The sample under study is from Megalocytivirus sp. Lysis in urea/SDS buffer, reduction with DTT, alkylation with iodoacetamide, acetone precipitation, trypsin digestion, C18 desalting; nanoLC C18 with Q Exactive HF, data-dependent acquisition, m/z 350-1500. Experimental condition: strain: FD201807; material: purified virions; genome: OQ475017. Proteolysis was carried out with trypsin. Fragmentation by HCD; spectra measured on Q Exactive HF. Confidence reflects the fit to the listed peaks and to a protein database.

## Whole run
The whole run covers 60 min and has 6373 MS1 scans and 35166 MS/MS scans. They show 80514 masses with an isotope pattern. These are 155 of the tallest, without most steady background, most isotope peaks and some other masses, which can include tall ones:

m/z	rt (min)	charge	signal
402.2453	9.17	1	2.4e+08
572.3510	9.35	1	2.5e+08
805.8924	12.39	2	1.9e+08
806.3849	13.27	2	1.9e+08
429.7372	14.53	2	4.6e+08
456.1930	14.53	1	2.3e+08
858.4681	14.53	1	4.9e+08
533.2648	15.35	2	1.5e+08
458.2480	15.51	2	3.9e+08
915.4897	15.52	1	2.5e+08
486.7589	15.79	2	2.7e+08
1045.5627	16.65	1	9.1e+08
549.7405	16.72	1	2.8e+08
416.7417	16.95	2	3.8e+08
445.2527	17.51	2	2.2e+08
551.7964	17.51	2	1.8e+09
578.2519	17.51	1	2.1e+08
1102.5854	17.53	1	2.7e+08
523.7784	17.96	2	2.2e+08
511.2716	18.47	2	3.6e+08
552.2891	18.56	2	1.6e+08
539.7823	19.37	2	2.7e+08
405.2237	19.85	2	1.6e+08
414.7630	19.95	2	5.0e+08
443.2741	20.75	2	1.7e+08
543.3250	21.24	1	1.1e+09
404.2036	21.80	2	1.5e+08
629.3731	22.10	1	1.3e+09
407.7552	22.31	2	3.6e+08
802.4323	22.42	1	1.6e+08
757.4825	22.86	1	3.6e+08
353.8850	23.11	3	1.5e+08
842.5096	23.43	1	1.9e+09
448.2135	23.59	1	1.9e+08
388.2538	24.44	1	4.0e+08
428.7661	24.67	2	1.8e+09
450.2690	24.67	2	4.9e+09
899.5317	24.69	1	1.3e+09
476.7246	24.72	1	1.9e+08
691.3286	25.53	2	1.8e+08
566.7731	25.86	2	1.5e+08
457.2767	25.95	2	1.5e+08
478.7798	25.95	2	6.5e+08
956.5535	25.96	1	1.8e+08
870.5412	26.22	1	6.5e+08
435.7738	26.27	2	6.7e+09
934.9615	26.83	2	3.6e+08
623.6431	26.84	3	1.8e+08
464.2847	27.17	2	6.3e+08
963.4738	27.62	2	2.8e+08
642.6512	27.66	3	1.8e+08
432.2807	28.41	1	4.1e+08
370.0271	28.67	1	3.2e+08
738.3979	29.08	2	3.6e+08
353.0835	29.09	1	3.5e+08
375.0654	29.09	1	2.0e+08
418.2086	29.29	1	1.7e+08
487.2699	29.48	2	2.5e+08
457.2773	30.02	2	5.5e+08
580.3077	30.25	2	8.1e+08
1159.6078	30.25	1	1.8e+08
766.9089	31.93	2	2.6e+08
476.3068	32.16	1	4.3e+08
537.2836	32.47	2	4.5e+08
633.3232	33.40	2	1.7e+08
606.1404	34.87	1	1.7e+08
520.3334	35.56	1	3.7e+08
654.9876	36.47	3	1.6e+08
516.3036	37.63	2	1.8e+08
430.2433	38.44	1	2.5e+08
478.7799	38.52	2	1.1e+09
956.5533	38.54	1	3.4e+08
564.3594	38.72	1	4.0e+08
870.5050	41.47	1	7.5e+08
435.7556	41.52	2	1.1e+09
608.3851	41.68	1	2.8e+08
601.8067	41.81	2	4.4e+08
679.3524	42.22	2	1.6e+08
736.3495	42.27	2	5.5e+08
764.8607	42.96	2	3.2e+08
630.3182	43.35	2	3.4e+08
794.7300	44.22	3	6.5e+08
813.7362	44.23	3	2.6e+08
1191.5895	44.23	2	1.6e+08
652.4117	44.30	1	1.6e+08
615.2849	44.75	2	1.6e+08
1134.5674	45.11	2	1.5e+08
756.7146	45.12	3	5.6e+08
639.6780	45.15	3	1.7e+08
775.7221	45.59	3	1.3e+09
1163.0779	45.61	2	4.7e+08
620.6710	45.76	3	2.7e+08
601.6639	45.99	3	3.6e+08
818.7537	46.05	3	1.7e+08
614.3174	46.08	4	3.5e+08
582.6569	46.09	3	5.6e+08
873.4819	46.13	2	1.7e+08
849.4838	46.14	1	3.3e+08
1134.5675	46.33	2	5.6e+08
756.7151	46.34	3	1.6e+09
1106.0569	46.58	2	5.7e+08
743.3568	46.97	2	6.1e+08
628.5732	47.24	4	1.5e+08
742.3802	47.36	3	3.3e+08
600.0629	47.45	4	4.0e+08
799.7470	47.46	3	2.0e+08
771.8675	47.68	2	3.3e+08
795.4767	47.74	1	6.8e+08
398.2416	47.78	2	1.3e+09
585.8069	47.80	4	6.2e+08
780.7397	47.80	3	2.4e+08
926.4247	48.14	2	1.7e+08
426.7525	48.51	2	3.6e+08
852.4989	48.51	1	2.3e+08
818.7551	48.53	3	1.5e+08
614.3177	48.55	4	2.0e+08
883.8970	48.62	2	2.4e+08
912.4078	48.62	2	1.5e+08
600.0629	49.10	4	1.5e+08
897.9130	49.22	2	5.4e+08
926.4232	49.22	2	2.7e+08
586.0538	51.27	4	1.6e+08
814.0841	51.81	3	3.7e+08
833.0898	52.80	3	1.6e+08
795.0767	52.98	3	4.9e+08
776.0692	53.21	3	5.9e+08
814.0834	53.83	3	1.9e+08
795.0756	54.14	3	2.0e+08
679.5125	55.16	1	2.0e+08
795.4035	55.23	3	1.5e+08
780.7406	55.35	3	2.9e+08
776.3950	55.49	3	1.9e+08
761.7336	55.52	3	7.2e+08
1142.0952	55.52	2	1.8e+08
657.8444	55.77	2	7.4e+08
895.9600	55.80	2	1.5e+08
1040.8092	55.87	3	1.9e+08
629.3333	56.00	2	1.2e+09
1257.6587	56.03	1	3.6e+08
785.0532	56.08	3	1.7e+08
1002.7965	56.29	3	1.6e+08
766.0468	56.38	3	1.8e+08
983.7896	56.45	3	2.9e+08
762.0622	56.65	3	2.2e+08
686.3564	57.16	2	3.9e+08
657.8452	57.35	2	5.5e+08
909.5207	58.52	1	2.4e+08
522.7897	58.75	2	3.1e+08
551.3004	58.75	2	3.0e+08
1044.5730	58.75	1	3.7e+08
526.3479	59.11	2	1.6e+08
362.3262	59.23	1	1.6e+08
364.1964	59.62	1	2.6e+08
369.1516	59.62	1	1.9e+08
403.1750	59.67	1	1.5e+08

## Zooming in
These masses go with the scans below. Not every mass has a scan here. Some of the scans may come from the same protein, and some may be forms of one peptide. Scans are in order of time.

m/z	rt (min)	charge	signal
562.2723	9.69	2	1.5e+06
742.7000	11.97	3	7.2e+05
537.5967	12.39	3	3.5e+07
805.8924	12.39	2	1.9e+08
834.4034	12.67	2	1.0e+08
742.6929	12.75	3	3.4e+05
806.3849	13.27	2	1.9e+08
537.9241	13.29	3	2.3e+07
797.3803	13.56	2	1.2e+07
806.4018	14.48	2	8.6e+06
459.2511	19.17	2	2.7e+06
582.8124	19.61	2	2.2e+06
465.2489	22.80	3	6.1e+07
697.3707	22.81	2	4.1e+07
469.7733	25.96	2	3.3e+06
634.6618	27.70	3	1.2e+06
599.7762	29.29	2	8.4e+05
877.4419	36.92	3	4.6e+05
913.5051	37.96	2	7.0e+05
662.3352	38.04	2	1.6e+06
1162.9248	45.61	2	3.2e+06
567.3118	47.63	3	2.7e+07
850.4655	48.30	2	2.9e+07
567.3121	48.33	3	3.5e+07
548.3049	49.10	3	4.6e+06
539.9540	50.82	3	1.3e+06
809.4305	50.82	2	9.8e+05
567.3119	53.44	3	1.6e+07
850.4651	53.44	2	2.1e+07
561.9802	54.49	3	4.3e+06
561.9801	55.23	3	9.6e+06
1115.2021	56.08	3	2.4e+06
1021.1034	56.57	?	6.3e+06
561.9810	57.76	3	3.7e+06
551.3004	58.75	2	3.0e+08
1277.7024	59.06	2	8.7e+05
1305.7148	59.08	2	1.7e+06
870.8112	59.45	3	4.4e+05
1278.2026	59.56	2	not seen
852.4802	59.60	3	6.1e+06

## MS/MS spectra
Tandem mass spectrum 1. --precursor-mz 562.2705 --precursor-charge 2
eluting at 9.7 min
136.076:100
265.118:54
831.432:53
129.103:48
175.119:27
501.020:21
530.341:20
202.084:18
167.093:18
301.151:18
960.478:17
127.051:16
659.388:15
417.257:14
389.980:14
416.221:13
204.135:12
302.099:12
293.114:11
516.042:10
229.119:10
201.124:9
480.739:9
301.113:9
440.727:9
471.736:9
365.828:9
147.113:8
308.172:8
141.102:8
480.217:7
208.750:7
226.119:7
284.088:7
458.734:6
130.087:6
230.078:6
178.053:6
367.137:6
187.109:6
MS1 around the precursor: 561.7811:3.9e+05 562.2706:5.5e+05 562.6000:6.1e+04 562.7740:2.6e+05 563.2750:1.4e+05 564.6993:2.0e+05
Best candidate: YED[Carbamidomethyl]EINKR (favoured, 75%) or another sequence or form (outside chance, 25%)
Peak assignments:
136.076	Imm-Y
175.119	y1
265.118	a2
284.088	ED[Carbamidomethyl]-H2O internal
293.114	b2
302.099	ED[Carbamidomethyl] internal
416.221	y6++
417.257	y3
471.736	y7-H2O++
480.739	y7++
530.341	y4
659.388	y5
831.432	y6
960.478	y7

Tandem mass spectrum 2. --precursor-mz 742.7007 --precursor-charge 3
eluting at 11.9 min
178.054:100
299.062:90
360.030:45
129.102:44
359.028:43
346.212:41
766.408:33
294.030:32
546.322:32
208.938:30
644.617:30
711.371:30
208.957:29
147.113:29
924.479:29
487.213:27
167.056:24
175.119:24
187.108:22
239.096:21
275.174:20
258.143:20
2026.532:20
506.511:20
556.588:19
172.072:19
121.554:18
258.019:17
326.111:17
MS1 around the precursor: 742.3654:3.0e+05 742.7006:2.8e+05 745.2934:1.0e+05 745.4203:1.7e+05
Best candidate: VSDNAKTTAAGGGGNGTGYTVAQK selected as M+1 (probable, 85%) or another sequence or form (outside chance, 15%)
Peak assignments:
129.102	y1-H2O
147.113	y1
172.072	GGG internal
187.108	b2
258.143	y2-NH3
275.174	y2
346.212	y3
487.213	b5
546.322	y5
766.408	y7
924.479	y9

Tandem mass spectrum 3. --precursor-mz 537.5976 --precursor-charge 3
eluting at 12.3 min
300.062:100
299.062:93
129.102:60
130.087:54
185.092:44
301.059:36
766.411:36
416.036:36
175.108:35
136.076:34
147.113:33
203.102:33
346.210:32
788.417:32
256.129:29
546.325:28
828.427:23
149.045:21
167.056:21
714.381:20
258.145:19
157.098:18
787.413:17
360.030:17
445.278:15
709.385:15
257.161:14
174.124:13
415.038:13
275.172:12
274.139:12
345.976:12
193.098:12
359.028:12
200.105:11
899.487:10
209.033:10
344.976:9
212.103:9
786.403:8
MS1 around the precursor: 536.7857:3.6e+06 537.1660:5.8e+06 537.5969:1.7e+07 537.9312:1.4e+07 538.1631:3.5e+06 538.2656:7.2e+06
Best candidate: TTAAGGGGNGTGYTVAQK (secure, 99%)
Peak assignments:
129.102	y1-H2O
130.087	y1-NH3
136.076	Imm-Y
147.113	y1
175.108	a2
185.092	b2-H2O
200.105	AQ internal
203.102	b2
256.129	b3-H2O
257.161	y2-H2O
258.145	y2-NH3
274.139	b3
275.172	y2
346.210	y3
445.278	y4
546.325	y5
709.385	y6
766.411	y7

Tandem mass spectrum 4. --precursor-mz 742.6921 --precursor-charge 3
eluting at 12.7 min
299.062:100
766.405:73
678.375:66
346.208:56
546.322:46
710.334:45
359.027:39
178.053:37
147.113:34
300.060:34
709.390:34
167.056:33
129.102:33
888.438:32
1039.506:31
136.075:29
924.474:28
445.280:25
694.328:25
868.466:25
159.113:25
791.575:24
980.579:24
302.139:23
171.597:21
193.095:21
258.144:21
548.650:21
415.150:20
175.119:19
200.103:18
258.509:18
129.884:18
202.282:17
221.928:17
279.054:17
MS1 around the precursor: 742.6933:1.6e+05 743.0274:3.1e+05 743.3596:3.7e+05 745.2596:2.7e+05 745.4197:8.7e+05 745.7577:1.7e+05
Relative to scan 3, the neutral mass is about 615.28 Da heavier. The peaks in common include scan 3's y1, y3, y4, y5, y6 and y7.
Best candidate: VSDNAKTTAAGGGGN[Deamidated]GTGYTVAQK (probable, 90%)
Peak assignments:
129.102	y1-H2O
136.075	Imm-Y
147.113	y1
159.113	a2
200.103	AAG internal
258.144	y2-NH3
302.139	b3
346.208	y3
445.280	y4
546.322	y5
709.390	y6
766.405	y7
888.438	b9
924.474	y9
1039.506	y10

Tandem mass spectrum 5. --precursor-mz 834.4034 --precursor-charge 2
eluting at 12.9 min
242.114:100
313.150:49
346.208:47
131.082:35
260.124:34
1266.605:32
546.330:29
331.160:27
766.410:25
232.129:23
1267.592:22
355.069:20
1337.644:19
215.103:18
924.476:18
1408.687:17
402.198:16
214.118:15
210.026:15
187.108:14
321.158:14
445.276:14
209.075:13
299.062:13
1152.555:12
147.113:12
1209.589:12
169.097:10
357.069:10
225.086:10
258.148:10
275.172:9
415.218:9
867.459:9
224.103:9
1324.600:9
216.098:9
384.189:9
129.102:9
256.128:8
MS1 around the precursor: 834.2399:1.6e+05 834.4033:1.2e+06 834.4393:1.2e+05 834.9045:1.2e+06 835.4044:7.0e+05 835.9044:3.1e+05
Relative to scan 3, the neutral mass is about 57.02 Da heavier. Recurring here: that scan's y1, y2, y3, y4, y5 and y7. Shifted by that mass: scan 3's b2 to 260.124, b3 to 331.160.
Best candidate: [Carbamidomethyl]-TTAAGGGGNGTGYTVAQK (favoured, 65%) or another sequence or form (outside chance, 35%)
Peak assignments:
129.102	y1-H2O
131.082	a1
147.113	y1
216.098	GTG internal
232.129	a2
242.114	b2-H2O
258.148	y2-NH3
260.124	b2
275.172	y2
313.150	b3-H2O
331.160	b3
346.208	y3
384.189	b4-H2O
402.198	b4
445.276	y4
546.330	y5
766.410	y7
867.459	y8
924.476	y9
1152.555	y12
1209.589	y13
1266.605	y14
1337.644	y15
1408.687	y16

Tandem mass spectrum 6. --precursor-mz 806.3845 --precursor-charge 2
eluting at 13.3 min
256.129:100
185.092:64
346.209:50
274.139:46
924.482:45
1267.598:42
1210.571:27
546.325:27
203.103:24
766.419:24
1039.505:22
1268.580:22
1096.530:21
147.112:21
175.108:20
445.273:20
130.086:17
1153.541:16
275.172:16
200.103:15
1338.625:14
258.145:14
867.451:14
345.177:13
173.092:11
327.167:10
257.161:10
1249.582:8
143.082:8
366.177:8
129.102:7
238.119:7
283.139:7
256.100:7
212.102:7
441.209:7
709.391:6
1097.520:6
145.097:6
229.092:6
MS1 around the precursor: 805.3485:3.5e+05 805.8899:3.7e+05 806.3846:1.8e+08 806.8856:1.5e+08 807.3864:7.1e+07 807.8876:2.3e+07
Relative to scan 3, this peptide measures about 0.98 Da heavier. Recurring here: that scan's b3, y1, y2, y3, y4, y5, y6 and y7.
Best candidate: TTAAGGGGN[Deamidated]GTGYTVAQK (secure, 99%)
Peak assignments:
129.102	y1-H2O
130.086	y1-NH3
143.082	AA internal
145.097	TA-CO internal
147.112	y1
173.092	TA internal
175.108	a2
185.092	b2-H2O
200.103	AQ internal
203.103	b2
229.092	GGGG internal
256.129	b3-H2O
257.161	y2-H2O
258.145	y2-NH3
274.139	b3
275.172	y2
327.167	b4-H2O
345.177	b4
346.209	y3
441.209	b6-H2O
445.273	y4
546.325	y5
709.391	y6
766.419	y7
867.451	y8
924.482	y9
1039.505	y10
1096.530	y11
1153.541	y12
1210.571	y13
1249.582	y14-H2O
1267.598	y14
1338.625	y15

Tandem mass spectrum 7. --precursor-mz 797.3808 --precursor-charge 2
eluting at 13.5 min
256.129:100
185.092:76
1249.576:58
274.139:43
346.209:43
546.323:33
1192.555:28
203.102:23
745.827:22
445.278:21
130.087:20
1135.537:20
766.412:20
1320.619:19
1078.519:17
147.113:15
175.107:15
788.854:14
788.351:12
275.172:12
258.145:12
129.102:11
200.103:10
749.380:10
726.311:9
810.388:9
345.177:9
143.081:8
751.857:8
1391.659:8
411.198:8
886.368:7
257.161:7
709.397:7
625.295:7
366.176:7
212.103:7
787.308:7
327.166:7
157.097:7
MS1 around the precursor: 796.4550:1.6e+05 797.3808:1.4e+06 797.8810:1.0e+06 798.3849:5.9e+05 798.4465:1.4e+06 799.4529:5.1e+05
Relative to scan 3, the neutral mass is about 17.02 Da lighter. Recurring here: scan 3's b3, y1, y2, y3, y4, y5, y6 and y7.
Best candidate: TTAAGGGGN[Ammonia-loss]GTGYTVAQK (favoured, 70%) or another sequence or form (outside chance, 30%)
Peak assignments:
129.102	y1-H2O
130.087	y1-NH3
143.081	AA internal
147.113	y1
175.107	a2
185.092	b2-H2O
200.103	AQ internal
203.102	b2
256.129	b3-H2O
257.161	y2-H2O
258.145	y2-NH3
274.139	b3
275.172	y2
327.166	b4-H2O
345.177	b4
346.209	y3
445.278	y4
546.323	y5
625.295	y14++
709.397	y6
749.380	y7-NH3
766.412	y7
1078.519	y11
1135.537	y12
1192.555	y13
1249.576	y14
1320.619	y15
1391.659	y16

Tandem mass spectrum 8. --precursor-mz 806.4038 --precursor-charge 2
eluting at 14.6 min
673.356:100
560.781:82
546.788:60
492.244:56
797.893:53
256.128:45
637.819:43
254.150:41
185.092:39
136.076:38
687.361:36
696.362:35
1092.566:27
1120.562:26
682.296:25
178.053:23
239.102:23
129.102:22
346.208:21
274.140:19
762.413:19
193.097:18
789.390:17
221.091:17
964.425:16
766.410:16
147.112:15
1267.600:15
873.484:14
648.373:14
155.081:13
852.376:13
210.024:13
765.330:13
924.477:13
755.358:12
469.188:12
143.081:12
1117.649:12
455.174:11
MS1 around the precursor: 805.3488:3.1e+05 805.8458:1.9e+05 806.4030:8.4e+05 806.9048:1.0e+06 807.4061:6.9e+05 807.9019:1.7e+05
Same precursor as scan 6. Recurring here: scan 6's b3, y1, y3, y7, y9 and y14.
Best candidate: TTAAGGGGN[Deamidated]GTGYTVAQK (uncertain, 50%) or TTAAGGGGNGTGYTVAQK selected as M+1 (outside chance, 25%) or another sequence or form (outside chance, 25%)
Deamidation and a 13C precursor both add about 1 Da.
Peak assignments for the first candidate:
129.102	y1-H2O
136.076	Imm-Y
147.112	y1
185.092	b2-H2O
256.128	b3-H2O
274.140	b3
346.208	y3
766.410	y7
924.477	y9
1267.600	y14

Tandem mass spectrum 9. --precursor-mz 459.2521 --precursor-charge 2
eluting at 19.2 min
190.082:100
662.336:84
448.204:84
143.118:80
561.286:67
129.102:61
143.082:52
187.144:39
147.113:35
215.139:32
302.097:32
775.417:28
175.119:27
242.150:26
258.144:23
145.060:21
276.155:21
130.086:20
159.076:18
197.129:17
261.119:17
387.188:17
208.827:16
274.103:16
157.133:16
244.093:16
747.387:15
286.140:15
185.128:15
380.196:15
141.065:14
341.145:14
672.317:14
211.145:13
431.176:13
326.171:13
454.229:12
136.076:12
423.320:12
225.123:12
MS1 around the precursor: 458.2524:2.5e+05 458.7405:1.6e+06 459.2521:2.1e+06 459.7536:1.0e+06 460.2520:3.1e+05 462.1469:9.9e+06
Best candidate: AALTID[Carbamidomethyl]EK (favoured, 75%) or another sequence or form (outside chance, 25%)
Peak assignments:
129.102	y1-H2O
130.086	y1-NH3
143.082	b2
147.113	y1
258.144	y2-H2O
276.155	y2
387.188	TID[Carbamidomethyl] internal
431.176	y3-NH3
448.204	y3
561.286	y4
662.336	y5
775.417	y6

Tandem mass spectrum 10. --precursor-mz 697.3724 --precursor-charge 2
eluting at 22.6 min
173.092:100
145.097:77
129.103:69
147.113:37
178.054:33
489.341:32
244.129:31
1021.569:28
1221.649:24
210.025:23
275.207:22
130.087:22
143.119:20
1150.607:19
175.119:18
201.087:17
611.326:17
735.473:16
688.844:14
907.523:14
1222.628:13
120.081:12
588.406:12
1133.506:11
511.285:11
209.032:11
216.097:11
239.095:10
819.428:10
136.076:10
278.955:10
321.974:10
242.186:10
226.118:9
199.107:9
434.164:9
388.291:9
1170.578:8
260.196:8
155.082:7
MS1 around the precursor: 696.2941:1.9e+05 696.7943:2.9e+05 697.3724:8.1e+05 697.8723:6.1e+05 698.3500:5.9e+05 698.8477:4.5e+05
Best candidate: TAAEND[Carbamidomethyl]FVTLKK (probable, 90%)
Peak assignments:
120.081	Imm-F
129.103	y1-H2O
130.087	y1-NH3
145.097	a2
147.113	y1
155.082	b2-H2O
173.092	b2
201.087	AE internal
226.118	b3-H2O
242.186	LK internal
244.129	b3
275.207	y2
388.291	y3
434.164	ND[Carbamidomethyl]F internal
489.341	y4
511.285	y8++
588.406	y5
611.326	y10++
735.473	y6
907.523	y7
1021.569	y8
1150.607	y9
1221.649	y10

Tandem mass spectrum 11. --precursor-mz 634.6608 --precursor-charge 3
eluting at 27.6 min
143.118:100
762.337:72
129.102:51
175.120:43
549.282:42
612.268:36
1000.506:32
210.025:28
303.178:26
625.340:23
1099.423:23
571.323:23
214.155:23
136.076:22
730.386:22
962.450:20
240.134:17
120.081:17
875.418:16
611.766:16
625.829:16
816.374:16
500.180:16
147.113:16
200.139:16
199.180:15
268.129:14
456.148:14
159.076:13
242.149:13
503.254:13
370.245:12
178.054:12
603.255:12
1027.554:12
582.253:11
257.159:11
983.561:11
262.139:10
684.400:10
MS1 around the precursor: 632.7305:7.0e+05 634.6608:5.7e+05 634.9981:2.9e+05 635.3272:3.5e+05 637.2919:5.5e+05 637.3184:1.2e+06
Best candidate: KQISNLQQSISD[Carbamidomethyl]AEQR (favoured, 70%) or another sequence or form (outside chance, 30%)
Peak assignments:
120.081	b2-H2O++
175.120	y1
240.134	b2-NH3
257.159	b2
303.178	y2
370.245	b3
503.254	y4
571.323	b5
684.400	b6
762.337	y6
875.418	y7
962.450	y8
1027.554	b9

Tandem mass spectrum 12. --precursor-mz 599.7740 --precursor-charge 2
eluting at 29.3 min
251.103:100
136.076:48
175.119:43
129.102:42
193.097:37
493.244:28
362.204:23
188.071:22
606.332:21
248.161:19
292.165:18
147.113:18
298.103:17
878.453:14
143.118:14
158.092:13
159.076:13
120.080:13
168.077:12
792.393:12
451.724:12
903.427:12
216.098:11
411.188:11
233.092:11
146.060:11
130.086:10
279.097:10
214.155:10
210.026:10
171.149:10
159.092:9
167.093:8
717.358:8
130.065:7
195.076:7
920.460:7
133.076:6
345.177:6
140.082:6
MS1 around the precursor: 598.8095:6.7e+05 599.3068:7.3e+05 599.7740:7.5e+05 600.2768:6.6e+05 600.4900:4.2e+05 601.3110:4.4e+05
Best candidate: DYQE[Carbamidomethyl]LMNTK (probable, 90%)
Peak assignments:
129.102	y1-H2O
130.086	y1-NH3
136.076	Imm-Y
147.113	y1
216.098	NT internal
248.161	y2
251.103	a2
279.097	b2
345.177	y3-NH3
362.204	y3
451.724	y7-H2O++
493.244	y4
606.332	y5
792.393	y6
903.427	y7-NH3
920.460	y7

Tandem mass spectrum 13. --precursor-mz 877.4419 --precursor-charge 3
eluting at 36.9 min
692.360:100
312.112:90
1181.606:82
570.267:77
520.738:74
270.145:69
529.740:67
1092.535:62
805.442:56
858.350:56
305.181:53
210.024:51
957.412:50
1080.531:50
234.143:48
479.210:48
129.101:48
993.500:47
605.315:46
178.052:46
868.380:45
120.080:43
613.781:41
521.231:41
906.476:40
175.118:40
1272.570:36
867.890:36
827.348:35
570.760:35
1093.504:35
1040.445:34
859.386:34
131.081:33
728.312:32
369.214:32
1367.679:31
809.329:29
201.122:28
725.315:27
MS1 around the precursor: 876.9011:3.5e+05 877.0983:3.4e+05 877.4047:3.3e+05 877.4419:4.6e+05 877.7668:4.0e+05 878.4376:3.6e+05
Best candidate: RM[Oxidation]SGDLSSNVTVSVTSSTISSNVASK (probable, 90%)
Peak assignments:
129.101	y1-H2O
234.143	y2
305.181	y3
605.315	y6
692.360	y7
805.442	y8
906.476	y9
993.500	y10
1080.531	y11
1181.606	y12
1367.679	y14

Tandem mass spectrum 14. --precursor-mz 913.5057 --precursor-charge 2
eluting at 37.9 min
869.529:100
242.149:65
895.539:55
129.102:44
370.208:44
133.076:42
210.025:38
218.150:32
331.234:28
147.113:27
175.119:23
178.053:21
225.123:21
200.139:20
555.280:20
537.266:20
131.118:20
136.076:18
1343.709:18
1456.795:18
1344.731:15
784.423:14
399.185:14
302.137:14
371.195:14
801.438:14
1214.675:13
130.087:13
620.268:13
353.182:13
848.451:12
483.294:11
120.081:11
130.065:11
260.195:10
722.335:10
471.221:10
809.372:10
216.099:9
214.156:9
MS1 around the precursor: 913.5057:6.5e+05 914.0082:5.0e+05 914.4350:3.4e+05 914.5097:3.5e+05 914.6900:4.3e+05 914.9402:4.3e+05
Best candidate: LQQLED[Carbamidomethyl]KLNNELLAK (uncertain, 60%) or LQQLEDK[Carbamidomethyl]LNNELLAK (outside chance, 15%) or another sequence or form (outside chance, 25%)
The doubt is over which residue is modified.
Peak assignments for the first candidate:
129.102	y1-H2O
130.087	y1-NH3
147.113	y1
200.139	y2-H2O
214.156	a2
218.150	y2
225.123	b2-NH3
242.149	b2
331.234	y3
353.182	b3-NH3
370.208	b3
371.195	QLE internal
471.221	LNNE internal
483.294	b4
784.423	y7-NH3
801.438	y7
848.451	y14-NH3++
1214.675	y10
1343.709	y11
1456.795	y12

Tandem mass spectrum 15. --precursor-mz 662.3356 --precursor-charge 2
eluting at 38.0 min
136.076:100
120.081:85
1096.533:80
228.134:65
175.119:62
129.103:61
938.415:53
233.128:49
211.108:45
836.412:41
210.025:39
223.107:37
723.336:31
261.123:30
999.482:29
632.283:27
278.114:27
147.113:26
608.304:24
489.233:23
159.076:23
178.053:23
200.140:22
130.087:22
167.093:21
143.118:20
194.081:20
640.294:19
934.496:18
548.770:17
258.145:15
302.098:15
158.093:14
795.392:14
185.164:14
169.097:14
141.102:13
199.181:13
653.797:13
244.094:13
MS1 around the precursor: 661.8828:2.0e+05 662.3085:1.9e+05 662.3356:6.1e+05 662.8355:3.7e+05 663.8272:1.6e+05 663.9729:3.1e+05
Best candidate: VQPYLDE[Carbamidomethyl]FQK (favoured, 70%) or another sequence or form (outside chance, 30%)
Peak assignments:
120.081	Imm-F
129.103	y1-H2O
130.087	y1-NH3
136.076	Imm-Y
147.113	y1
200.140	a2
211.108	b2-NH3
228.134	b2
233.128	PY-CO internal
258.145	y2-NH3
261.123	PY internal
302.098	DE[Carbamidomethyl] internal
489.233	PYLD internal
548.770	y8++
608.304	y4
723.336	y5
836.412	y6
999.482	y7
1096.533	y8

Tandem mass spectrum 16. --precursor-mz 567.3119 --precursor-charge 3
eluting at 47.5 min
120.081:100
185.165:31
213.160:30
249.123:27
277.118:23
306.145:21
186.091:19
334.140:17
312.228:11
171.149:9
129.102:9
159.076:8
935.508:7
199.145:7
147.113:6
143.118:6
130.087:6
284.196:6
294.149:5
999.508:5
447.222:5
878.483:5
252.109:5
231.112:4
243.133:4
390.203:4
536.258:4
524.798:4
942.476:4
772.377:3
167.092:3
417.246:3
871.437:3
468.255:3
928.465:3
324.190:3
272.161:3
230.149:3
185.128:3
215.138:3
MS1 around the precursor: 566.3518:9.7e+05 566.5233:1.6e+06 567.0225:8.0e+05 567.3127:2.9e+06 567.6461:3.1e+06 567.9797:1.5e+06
Best candidate: unassigned

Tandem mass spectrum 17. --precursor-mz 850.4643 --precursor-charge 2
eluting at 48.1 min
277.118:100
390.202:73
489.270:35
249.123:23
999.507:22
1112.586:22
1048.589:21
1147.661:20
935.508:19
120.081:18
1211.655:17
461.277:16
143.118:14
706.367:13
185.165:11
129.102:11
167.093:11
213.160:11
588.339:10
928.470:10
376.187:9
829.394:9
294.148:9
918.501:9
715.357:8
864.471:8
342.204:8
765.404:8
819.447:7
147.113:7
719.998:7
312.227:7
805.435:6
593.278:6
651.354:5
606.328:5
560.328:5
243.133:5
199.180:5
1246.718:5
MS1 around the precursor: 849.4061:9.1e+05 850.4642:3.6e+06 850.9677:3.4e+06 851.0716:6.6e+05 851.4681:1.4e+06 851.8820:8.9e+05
Best candidate: FELVVIAVNH[Carbamidomethyl]NIM[Oxidation]K (favoured, 70%) or another sequence or form (outside chance, 30%)
Peak assignments:
120.081	Imm-F
129.102	y1-H2O
147.113	y1
185.165	LV-CO internal
213.160	LV internal
243.133	EL internal
249.123	a2
277.118	b2
294.148	y2
312.227	LVV internal
342.204	ELV internal
390.202	b3
461.277	a4
489.270	b4
588.339	b5
606.328	y10++
651.354	y5-CH4SO
715.357	y5
765.404	y6-CH4SO
829.394	y6
864.471	y7-CH4SO
928.470	y7
935.508	y8-CH4SO
999.507	y8
1048.589	y9-CH4SO
1112.586	y9
1147.661	y10-CH4SO
1211.655	y10
1246.718	y11-CH4SO

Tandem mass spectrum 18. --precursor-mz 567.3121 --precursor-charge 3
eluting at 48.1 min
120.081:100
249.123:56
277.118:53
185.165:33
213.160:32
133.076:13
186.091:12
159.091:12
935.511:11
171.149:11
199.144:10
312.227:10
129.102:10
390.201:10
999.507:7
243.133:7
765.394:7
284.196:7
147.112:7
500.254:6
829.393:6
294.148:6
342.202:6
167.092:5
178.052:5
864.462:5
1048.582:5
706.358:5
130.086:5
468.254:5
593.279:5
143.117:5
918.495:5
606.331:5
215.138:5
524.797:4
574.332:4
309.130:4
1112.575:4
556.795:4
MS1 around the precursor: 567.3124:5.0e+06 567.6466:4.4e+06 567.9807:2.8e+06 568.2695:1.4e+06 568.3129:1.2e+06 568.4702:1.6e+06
Best candidate: FELVVIAVNH[Carbamidomethyl]NIM[Oxidation]K (favoured, 70%) or another sequence or form (outside chance, 30%)
Peak assignments:
120.081	Imm-F
129.102	y1-H2O
130.086	y1-NH3
147.112	y1
171.149	VV-CO internal
185.165	LV-CO internal
199.144	VV internal
213.160	LV internal
215.138	EL-CO internal
243.133	EL internal
249.123	a2
277.118	b2
284.196	VIA internal
294.148	y2
309.130	NH[Carbamidomethyl] internal
312.227	LVV internal
342.202	ELV internal
390.201	b3
468.254	y8-CH4SO++
500.254	y8++
524.797	y9-CH4SO++
556.795	y9++
574.332	y10-CH4SO++
606.331	y10++
765.394	y6-CH4SO
829.393	y6
864.462	y7-CH4SO
999.507	y8
1048.582	y9-CH4SO
1112.575	y9

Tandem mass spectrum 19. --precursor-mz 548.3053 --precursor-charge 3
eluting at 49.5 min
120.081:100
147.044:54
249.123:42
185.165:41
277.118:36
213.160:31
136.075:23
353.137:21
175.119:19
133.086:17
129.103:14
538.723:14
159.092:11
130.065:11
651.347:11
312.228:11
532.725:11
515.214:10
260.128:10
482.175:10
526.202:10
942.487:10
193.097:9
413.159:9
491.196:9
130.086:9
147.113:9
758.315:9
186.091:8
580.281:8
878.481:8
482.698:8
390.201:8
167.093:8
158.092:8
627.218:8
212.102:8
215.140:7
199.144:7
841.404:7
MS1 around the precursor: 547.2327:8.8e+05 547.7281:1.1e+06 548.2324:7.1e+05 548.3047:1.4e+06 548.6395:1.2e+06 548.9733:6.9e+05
Best candidate: FELVVIAVNHNIM[Oxidation]K (uncertain, 55%) or another sequence or form (uncertain, 45%)
Peak assignments:
120.081	Imm-F
129.103	y1-H2O
130.086	y1-NH3
147.113	y1
249.123	a2
277.118	b2
312.228	LVV internal
390.201	b3
878.481	y8-CH4SO
942.487	y8

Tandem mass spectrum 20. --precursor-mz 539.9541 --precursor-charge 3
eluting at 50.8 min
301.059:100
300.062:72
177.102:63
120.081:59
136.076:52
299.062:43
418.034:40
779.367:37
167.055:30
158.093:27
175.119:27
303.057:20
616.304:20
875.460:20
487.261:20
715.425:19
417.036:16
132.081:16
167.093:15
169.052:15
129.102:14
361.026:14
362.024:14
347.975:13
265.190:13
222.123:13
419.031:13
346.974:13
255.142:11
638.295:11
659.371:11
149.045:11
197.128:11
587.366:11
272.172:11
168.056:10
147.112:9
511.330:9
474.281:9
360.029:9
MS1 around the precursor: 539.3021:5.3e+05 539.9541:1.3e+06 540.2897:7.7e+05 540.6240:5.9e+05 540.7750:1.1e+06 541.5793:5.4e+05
Best candidate: PLSEVSLIYENTPR (probable, 90%)
Peak assignments:
136.076	Imm-Y
158.093	y1-NH3
175.119	y1
255.142	y2-NH3
272.172	y2
487.261	y4
616.304	y5
779.367	y6

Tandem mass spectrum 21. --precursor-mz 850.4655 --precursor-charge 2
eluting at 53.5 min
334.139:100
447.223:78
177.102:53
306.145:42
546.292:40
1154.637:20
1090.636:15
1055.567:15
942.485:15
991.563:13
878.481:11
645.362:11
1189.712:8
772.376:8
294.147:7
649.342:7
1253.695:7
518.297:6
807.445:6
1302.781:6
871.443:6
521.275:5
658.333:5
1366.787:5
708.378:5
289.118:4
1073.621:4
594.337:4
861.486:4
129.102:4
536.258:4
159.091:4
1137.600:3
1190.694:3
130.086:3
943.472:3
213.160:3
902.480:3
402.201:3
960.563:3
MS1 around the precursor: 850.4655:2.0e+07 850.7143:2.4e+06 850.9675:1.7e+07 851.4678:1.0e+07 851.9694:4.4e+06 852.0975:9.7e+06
Best candidate: [Carbamidomethyl]-FELVVIAVNHNIM[Oxidation]K (favoured, 65%) or FE[Carbamidomethyl]LVVIAVNHNIM[Oxidation]K (outside chance, 10%) or another sequence or form (outside chance, 25%)
The doubt is over which residue is modified.
Peak assignments for the first candidate:
129.102	y1-H2O
130.086	y1-NH3
177.102	a1
213.160	LV internal
294.147	y2
306.145	a2
334.139	b2
447.223	b3
518.297	a4
521.275	y4
546.292	b4
594.337	y5-CH4SO
645.362	b5
658.333	y5
708.378	y6-CH4SO
772.376	y6
807.445	y7-CH4SO
871.443	y7
878.481	y8-CH4SO
942.485	y8
991.563	y9-CH4SO
1055.567	y9
1090.636	y10-CH4SO
1137.600	y10-NH3
1154.637	y10
1189.712	y11-CH4SO
1253.695	y11
1302.781	y12-CH4SO
1366.787	y12

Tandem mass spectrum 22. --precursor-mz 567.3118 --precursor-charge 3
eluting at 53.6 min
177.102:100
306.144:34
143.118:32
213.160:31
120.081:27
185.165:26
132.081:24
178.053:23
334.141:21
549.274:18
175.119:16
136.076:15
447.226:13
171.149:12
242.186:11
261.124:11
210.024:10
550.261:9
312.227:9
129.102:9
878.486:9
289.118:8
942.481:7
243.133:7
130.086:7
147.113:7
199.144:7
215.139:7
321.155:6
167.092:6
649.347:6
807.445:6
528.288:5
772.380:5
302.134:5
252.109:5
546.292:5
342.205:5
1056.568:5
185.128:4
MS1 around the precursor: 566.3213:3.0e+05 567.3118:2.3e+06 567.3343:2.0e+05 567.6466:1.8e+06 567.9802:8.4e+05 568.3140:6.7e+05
Best candidate: [Carbamidomethyl]-FELVVIAVNHNIM[Oxidation]K (uncertain, 60%) or FE[Carbamidomethyl]LVVIAVNHNIM[Oxidation]K (outside chance, 15%) or another sequence or form (outside chance, 25%)
The doubt is over which residue is modified.
Peak assignments for the first candidate:
120.081	Imm-F
129.102	y1-H2O
130.086	y1-NH3
147.113	y1
171.149	VV-CO internal
177.102	a1
185.128	IA internal
185.165	LV-CO internal
199.144	VV internal
213.160	LV internal
215.139	EL-CO internal
243.133	EL internal
252.109	NH internal
306.144	a2
312.227	LVV internal
321.155	y5-NH3++
334.141	b2
342.205	ELV internal
447.226	b3
528.288	y9++
546.292	b4
772.380	y6
807.445	y7-CH4SO
878.486	y8-CH4SO
942.481	y8

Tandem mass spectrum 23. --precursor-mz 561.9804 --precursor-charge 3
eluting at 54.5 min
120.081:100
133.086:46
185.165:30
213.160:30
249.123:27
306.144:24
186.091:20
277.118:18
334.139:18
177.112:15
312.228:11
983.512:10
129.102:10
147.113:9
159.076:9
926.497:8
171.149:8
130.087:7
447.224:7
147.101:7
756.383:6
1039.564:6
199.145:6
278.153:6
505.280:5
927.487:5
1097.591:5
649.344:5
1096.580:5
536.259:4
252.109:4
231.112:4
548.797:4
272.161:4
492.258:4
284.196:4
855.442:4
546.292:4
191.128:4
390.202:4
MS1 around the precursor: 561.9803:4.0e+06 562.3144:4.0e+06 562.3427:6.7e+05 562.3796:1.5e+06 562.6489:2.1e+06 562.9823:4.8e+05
Best candidate: no peptide assigned

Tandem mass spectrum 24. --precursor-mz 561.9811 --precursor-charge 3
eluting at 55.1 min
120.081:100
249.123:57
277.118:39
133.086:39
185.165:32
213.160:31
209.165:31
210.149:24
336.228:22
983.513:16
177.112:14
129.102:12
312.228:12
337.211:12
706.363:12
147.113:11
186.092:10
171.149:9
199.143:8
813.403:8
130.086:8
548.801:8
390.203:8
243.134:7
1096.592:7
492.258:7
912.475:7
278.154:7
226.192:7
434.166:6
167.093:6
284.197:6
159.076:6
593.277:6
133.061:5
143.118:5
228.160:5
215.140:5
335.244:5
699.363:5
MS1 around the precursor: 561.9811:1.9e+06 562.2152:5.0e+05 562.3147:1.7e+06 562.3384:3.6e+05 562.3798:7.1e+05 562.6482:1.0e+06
Best candidate: FELVVIAVNH[Carbamidomethyl]NIMK (favoured, 70%) or another sequence or form (outside chance, 30%)
Peak assignments:
120.081	Imm-F
129.102	y1-H2O
130.086	y1-NH3
147.113	y1
171.149	VV-CO internal
185.165	LV-CO internal
199.143	VV internal
213.160	LV internal
215.140	EL-CO internal
243.134	EL internal
249.123	a2
277.118	b2
278.154	y2
284.197	VIA internal
312.228	LVV internal
390.203	b3
492.258	y8++
548.801	y9++
699.363	y5
813.403	y6
912.475	y7
983.513	y8
1096.592	y9

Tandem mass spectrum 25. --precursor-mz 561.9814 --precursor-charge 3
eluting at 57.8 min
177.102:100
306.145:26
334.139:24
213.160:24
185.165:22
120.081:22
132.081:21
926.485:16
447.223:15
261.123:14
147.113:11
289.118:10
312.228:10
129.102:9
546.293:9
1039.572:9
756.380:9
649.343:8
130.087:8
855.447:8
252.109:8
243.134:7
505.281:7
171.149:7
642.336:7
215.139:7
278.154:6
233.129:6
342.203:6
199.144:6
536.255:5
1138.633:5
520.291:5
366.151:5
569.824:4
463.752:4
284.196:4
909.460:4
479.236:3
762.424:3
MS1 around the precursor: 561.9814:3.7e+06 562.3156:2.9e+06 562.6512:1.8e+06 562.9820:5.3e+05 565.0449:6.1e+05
Best candidate: [Carbamidomethyl]-FELVVIAVNHNIMK (uncertain, 45%) or FE[Carbamidomethyl]LVVIAVNHNIMK (outside chance, 25%) or another sequence or form (outside chance, 30%)
The doubt is over which residue is modified.
Peak assignments for the first candidate:
120.081	Imm-F
129.102	y1-H2O
130.087	y1-NH3
147.113	y1
171.149	VV-CO internal
177.102	a1
185.165	LV-CO internal
199.144	VV internal
213.160	LV internal
215.139	EL-CO internal
243.134	EL internal
252.109	NH internal
261.123	y2-NH3
278.154	y2
284.196	VIA internal
306.145	a2
312.228	LVV internal
334.139	b2
342.203	ELV internal
366.151	NHN internal
447.223	b3
463.752	y8++
479.236	NHNI internal
505.281	y4
520.291	y9++
546.293	b4
569.824	y10++
642.336	y5
756.380	y6
855.447	y7
909.460	y8-NH3
926.485	y8
1039.572	y9
1138.633	y10

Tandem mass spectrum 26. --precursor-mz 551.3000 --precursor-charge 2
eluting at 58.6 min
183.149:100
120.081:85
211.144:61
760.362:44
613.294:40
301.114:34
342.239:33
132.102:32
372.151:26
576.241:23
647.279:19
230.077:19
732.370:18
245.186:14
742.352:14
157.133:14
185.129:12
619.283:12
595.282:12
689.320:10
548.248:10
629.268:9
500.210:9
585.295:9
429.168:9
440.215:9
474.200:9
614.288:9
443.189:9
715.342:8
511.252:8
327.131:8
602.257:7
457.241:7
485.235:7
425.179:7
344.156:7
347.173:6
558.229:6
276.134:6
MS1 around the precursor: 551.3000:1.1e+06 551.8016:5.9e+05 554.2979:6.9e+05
Best candidate: IAD[Carbamidomethyl]GAAGFPIL (favoured, 70%) or another sequence or form (outside chance, 30%)
Peak assignments:
120.081	Imm-F
132.102	y1
157.133	a2
185.129	b2
245.186	y2
276.134	AGF internal
301.114	AD[Carbamidomethyl]G internal
342.239	y3
347.173	AAGF internal
372.151	AD[Carbamidomethyl]GA internal
457.241	a5
485.235	b5
585.295	a7
595.282	b7-H2O
613.294	b7
732.370	a8
742.352	b8-H2O
760.362	b8

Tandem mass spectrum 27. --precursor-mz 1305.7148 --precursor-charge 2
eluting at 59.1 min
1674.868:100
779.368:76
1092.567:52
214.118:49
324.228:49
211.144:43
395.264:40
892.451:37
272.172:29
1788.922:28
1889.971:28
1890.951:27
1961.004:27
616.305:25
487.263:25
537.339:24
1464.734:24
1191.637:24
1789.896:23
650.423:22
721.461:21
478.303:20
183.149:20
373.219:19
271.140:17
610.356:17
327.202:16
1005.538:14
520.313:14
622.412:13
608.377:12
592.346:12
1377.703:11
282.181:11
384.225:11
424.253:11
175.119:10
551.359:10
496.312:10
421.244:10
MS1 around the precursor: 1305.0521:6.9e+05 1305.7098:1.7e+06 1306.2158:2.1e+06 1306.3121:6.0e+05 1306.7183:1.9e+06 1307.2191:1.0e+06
Compared with scan 20, the neutral mass is about 992.57 Da heavier. Recurring here: that scan's y1, y2, y4, y5 and y6.
Best candidate: VNLPLLATNPLSE[Carbamidomethyl]VSLIYENTPR (probable, 90%)
Peak assignments:
175.119	y1
183.149	LP-CO internal
211.144	LP internal
214.118	b2
272.172	y2
324.228	LPL internal
327.202	b3
373.219	y3
395.264	PLLA internal
424.253	b4
487.263	y4
496.312	PLLAT internal
520.313	b5-NH3
537.339	b5
610.356	PLLATN internal
616.305	y5
650.423	b6
721.461	b7
779.368	y6
892.451	y7
1005.538	y8
1092.567	y9
1191.637	y10
1377.703	y11
1464.734	y12
1674.868	y14
1788.922	y15
1889.971	y16
1961.004	y17

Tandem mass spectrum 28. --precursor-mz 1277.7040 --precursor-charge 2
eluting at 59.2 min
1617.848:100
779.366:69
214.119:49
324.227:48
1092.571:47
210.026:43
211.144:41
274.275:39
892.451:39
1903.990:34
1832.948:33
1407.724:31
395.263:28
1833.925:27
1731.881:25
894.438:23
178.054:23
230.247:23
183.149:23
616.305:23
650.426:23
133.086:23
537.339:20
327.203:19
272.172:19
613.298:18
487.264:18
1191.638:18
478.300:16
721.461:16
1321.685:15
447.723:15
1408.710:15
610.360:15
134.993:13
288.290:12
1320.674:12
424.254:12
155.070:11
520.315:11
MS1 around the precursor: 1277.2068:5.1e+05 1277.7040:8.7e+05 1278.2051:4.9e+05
Best candidate: VNLPLLATNPLSEVSLIYENTPR selected as M+1 (secure, 99%)
Peak assignments:
183.149	LP-CO internal
211.144	LP internal
214.119	b2
272.172	y2
324.227	LPL internal
327.203	b3
395.263	PLLA internal
424.254	b4
487.264	y4
520.315	b5-NH3
537.339	b5
610.360	PLLATN internal
616.305	y5
650.426	b6
721.461	b7
779.366	y6
892.451	y7
1092.571	y9
1191.638	y10
1320.674	y11
1321.685	y11 isotope
1407.724	y12
1617.848	y14
1731.881	y15
1832.948	y16
1903.990	y17

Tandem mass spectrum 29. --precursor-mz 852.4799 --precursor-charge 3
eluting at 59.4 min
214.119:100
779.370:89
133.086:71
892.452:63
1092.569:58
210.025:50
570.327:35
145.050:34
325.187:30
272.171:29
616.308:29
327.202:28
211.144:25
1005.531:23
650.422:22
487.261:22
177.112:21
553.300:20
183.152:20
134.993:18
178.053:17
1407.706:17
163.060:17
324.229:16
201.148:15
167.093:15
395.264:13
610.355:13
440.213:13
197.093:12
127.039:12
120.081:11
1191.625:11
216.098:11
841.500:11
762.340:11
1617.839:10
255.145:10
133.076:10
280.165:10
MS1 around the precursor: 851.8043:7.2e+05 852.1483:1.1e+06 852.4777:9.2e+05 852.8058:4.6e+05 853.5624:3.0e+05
Best candidate: VNLPLLATNPLSEVSLIYENTPR selected as M+2 (probable, 85%) or another sequence or form (outside chance, 15%)
Peak assignments:
197.093	b2-NH3
211.144	LP internal
214.119	b2
216.098	TN internal
255.145	y2-NH3
272.171	y2
324.229	LPL internal
325.187	NLP internal
327.202	b3
395.264	PLLA internal
487.261	y4
610.355	PLLATN internal
616.308	y5
650.422	b6
762.340	y6-NH3
779.370	y6
892.452	y7
1005.531	y8
1092.569	y9
1191.625	y10
1407.706	y12
1617.839	y14

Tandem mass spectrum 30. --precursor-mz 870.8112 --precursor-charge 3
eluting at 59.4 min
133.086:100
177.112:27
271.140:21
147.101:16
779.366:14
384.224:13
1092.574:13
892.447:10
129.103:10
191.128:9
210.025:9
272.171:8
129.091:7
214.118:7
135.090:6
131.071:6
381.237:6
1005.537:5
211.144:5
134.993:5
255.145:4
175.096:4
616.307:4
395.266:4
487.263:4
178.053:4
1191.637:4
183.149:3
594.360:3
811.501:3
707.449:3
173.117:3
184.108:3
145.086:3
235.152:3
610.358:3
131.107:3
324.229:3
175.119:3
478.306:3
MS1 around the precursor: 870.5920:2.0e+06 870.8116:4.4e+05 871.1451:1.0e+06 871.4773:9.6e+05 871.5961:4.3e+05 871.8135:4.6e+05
The same neutral mass as scan 27, in a different charge state and at about the same time. A modification may sit on another residue here, which would move the fragments between the two sites. The peaks in common include scan 27's y2, y4, y5, y6, y7, y8, y9 and y10.
Best candidate: [Carbamidomethyl]-VNLPLLATNPLSEVSLIYENTPR (favoured, 70%) or another sequence or form (outside chance, 30%)
Peak assignments:
129.103	a1
175.119	y1
255.145	y2-NH3
271.140	b2
272.171	y2
324.229	LPL internal
384.224	b3
395.266	PLLA internal
487.263	y4
594.360	b5
610.358	PLLATN internal
616.307	y5
707.449	b6
779.366	y6
892.447	y7
1005.537	y8
1092.574	y9
1191.637	y10

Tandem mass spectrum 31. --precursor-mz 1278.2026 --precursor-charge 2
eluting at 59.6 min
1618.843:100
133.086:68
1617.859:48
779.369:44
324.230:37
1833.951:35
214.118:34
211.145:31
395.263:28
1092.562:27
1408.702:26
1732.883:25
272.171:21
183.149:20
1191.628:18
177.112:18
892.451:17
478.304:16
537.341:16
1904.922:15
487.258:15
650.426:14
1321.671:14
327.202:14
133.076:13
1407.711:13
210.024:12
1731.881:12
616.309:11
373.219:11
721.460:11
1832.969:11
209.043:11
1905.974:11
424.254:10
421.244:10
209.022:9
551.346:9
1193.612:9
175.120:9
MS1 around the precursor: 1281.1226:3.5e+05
Best candidate: VNLPLLATNPLSEVSLIYENTPR selected as M+2 (probable, 90%) or VNLPLLATN[Deamidated]PLSEVSLIYENTPR selected as M+1 (outside chance, 5%)
Deamidation and a 13C precursor both add about 1 Da.
Peak assignments for the first candidate:
175.120	y1
183.149	LP-CO internal
211.145	LP internal
214.118	b2
272.171	y2
324.230	LPL internal
327.202	b3
373.219	y3
395.263	PLLA internal
424.254	b4
487.258	y4
537.341	b5
616.309	y5
650.426	b6
721.460	b7
779.369	y6
892.451	y7
1092.562	y9
1191.628	y10
1407.711	y12
1408.702	y12 isotope
1617.859	y14
1731.881	y15
1732.883	y15 isotope
1832.969	y16

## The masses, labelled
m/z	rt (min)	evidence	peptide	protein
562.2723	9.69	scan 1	YED[Carbamidomethyl]EINKR (uncertain)	KRT2 of Homo sapiens (or a close relative), a contaminant, if the peptide is right
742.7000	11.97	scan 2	VSDNAKTTAAGGGGNGTGYTVAQK selected as M+1	Major capsid protein (A0A4P8GCU1)
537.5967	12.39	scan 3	TTAAGGGGNGTGYTVAQK	Major capsid protein (A0A4P8GCU1)
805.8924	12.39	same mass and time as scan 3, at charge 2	TTAAGGGGNGTGYTVAQK	Major capsid protein (A0A4P8GCU1)
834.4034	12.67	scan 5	[Carbamidomethyl]-TTAAGGGGNGTGYTVAQK (uncertain)	Major capsid protein (A0A4P8GCU1), if the peptide is right
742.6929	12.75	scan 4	VSDNAKTTAAGGGGN[Deamidated]GTGYTVAQK	Major capsid protein (A0A4P8GCU1)
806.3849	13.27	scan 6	TTAAGGGGN[Deamidated]GTGYTVAQK	Major capsid protein (A0A4P8GCU1)
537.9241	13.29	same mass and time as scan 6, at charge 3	TTAAGGGGN[Deamidated]GTGYTVAQK	Major capsid protein (A0A4P8GCU1)
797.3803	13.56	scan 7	TTAAGGGGN[Ammonia-loss]GTGYTVAQK (uncertain)	Major capsid protein (A0A4P8GCU1), if the peptide is right
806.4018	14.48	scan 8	TTAAGGGGN[Deamidated]GTGYTVAQK (uncertain)	Major capsid protein (A0A4P8GCU1), if the peptide is right
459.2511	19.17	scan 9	AALTID[Carbamidomethyl]EK (uncertain)	-
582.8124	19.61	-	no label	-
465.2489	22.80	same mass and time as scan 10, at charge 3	TAAEND[Carbamidomethyl]FVTLKK	KRT2 of Homo sapiens (or a close relative), a contaminant
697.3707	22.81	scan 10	TAAEND[Carbamidomethyl]FVTLKK	KRT2 of Homo sapiens (or a close relative), a contaminant
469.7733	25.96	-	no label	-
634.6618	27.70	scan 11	KQISNLQQSISD[Carbamidomethyl]AEQR (uncertain)	KRT1 of Homo sapiens (or a close relative), a contaminant, if the peptide is right
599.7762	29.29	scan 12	DYQE[Carbamidomethyl]LMNTK	KRT1 of Homo sapiens (or a close relative), a contaminant
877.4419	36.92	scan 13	RM[Oxidation]SGDLSSNVTVSVTSSTISSNVASK	KRT2 of Homo sapiens (or a close relative), a contaminant
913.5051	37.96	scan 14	LQQLED[Carbamidomethyl]KLNNELLAK (uncertain)	-
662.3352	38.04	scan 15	VQPYLDE[Carbamidomethyl]FQK (uncertain)	-
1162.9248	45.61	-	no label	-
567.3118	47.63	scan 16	no label	-
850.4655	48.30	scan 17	FELVVIAVNH[Carbamidomethyl]NIM[Oxidation]K (uncertain)	Major capsid protein (A0A4P8GCU1), if the peptide is right
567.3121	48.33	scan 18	FELVVIAVNH[Carbamidomethyl]NIM[Oxidation]K (uncertain)	Major capsid protein (A0A4P8GCU1), if the peptide is right
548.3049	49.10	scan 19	FELVVIAVNHNIM[Oxidation]K (uncertain)	Major capsid protein (A0A4P8GCU1), if the peptide is right
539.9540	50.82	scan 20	PLSEVSLIYENTPR	Major capsid protein (A0A4P8GCU1)
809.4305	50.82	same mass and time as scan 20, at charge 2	PLSEVSLIYENTPR	Major capsid protein (A0A4P8GCU1)
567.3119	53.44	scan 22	[Carbamidomethyl]-FELVVIAVNHNIM[Oxidation]K (uncertain)	Major capsid protein (A0A4P8GCU1), if the peptide is right
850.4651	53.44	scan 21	[Carbamidomethyl]-FELVVIAVNHNIM[Oxidation]K (uncertain)	Major capsid protein (A0A4P8GCU1), if the peptide is right
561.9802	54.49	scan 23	no label	-
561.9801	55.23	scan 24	FELVVIAVNH[Carbamidomethyl]NIMK (uncertain)	Major capsid protein (A0A4P8GCU1), if the peptide is right
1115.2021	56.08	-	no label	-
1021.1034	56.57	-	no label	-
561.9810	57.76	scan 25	[Carbamidomethyl]-FELVVIAVNHNIMK (only a guess)	Major capsid protein (A0A4P8GCU1), if the peptide is right
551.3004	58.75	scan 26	IAD[Carbamidomethyl]GAAGFPIL (uncertain)	Major capsid protein (A0A4P8GCU1), if the peptide is right
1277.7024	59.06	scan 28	VNLPLLATNPLSEVSLIYENTPR selected as M+1	Major capsid protein (A0A4P8GCU1)
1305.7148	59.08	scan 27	VNLPLLATNPLSE[Carbamidomethyl]VSLIYENTPR	Major capsid protein (A0A4P8GCU1)
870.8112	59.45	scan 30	[Carbamidomethyl]-VNLPLLATNPLSEVSLIYENTPR (uncertain)	Major capsid protein (A0A4P8GCU1), if the peptide is right
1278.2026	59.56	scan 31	VNLPLLATNPLSEVSLIYENTPR selected as M+2	Major capsid protein (A0A4P8GCU1)
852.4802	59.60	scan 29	VNLPLLATNPLSEVSLIYENTPR selected as M+2	Major capsid protein (A0A4P8GCU1)

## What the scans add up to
- Scans 2, 3, 4, 6, 20, 27, 28, 29 and 31: 4 peptides of Major capsid protein (A0A4P8GCU1). These scans cover residues 324-346 and 405-428 of its 453 residues. Scans 5, 7, 8, 17, 18, 19, 21, 22, 24, 25, 26 and 30 may belong here too.
- Scans 10 and 13: 2 peptides of Keratin, type II cytoskeletal 2 epidermal (KRT2, P35908, Homo sapiens), a common contaminant. These scans cover residues 276-287 and 490-515 of its 639 residues. Scan 1 may belong here too.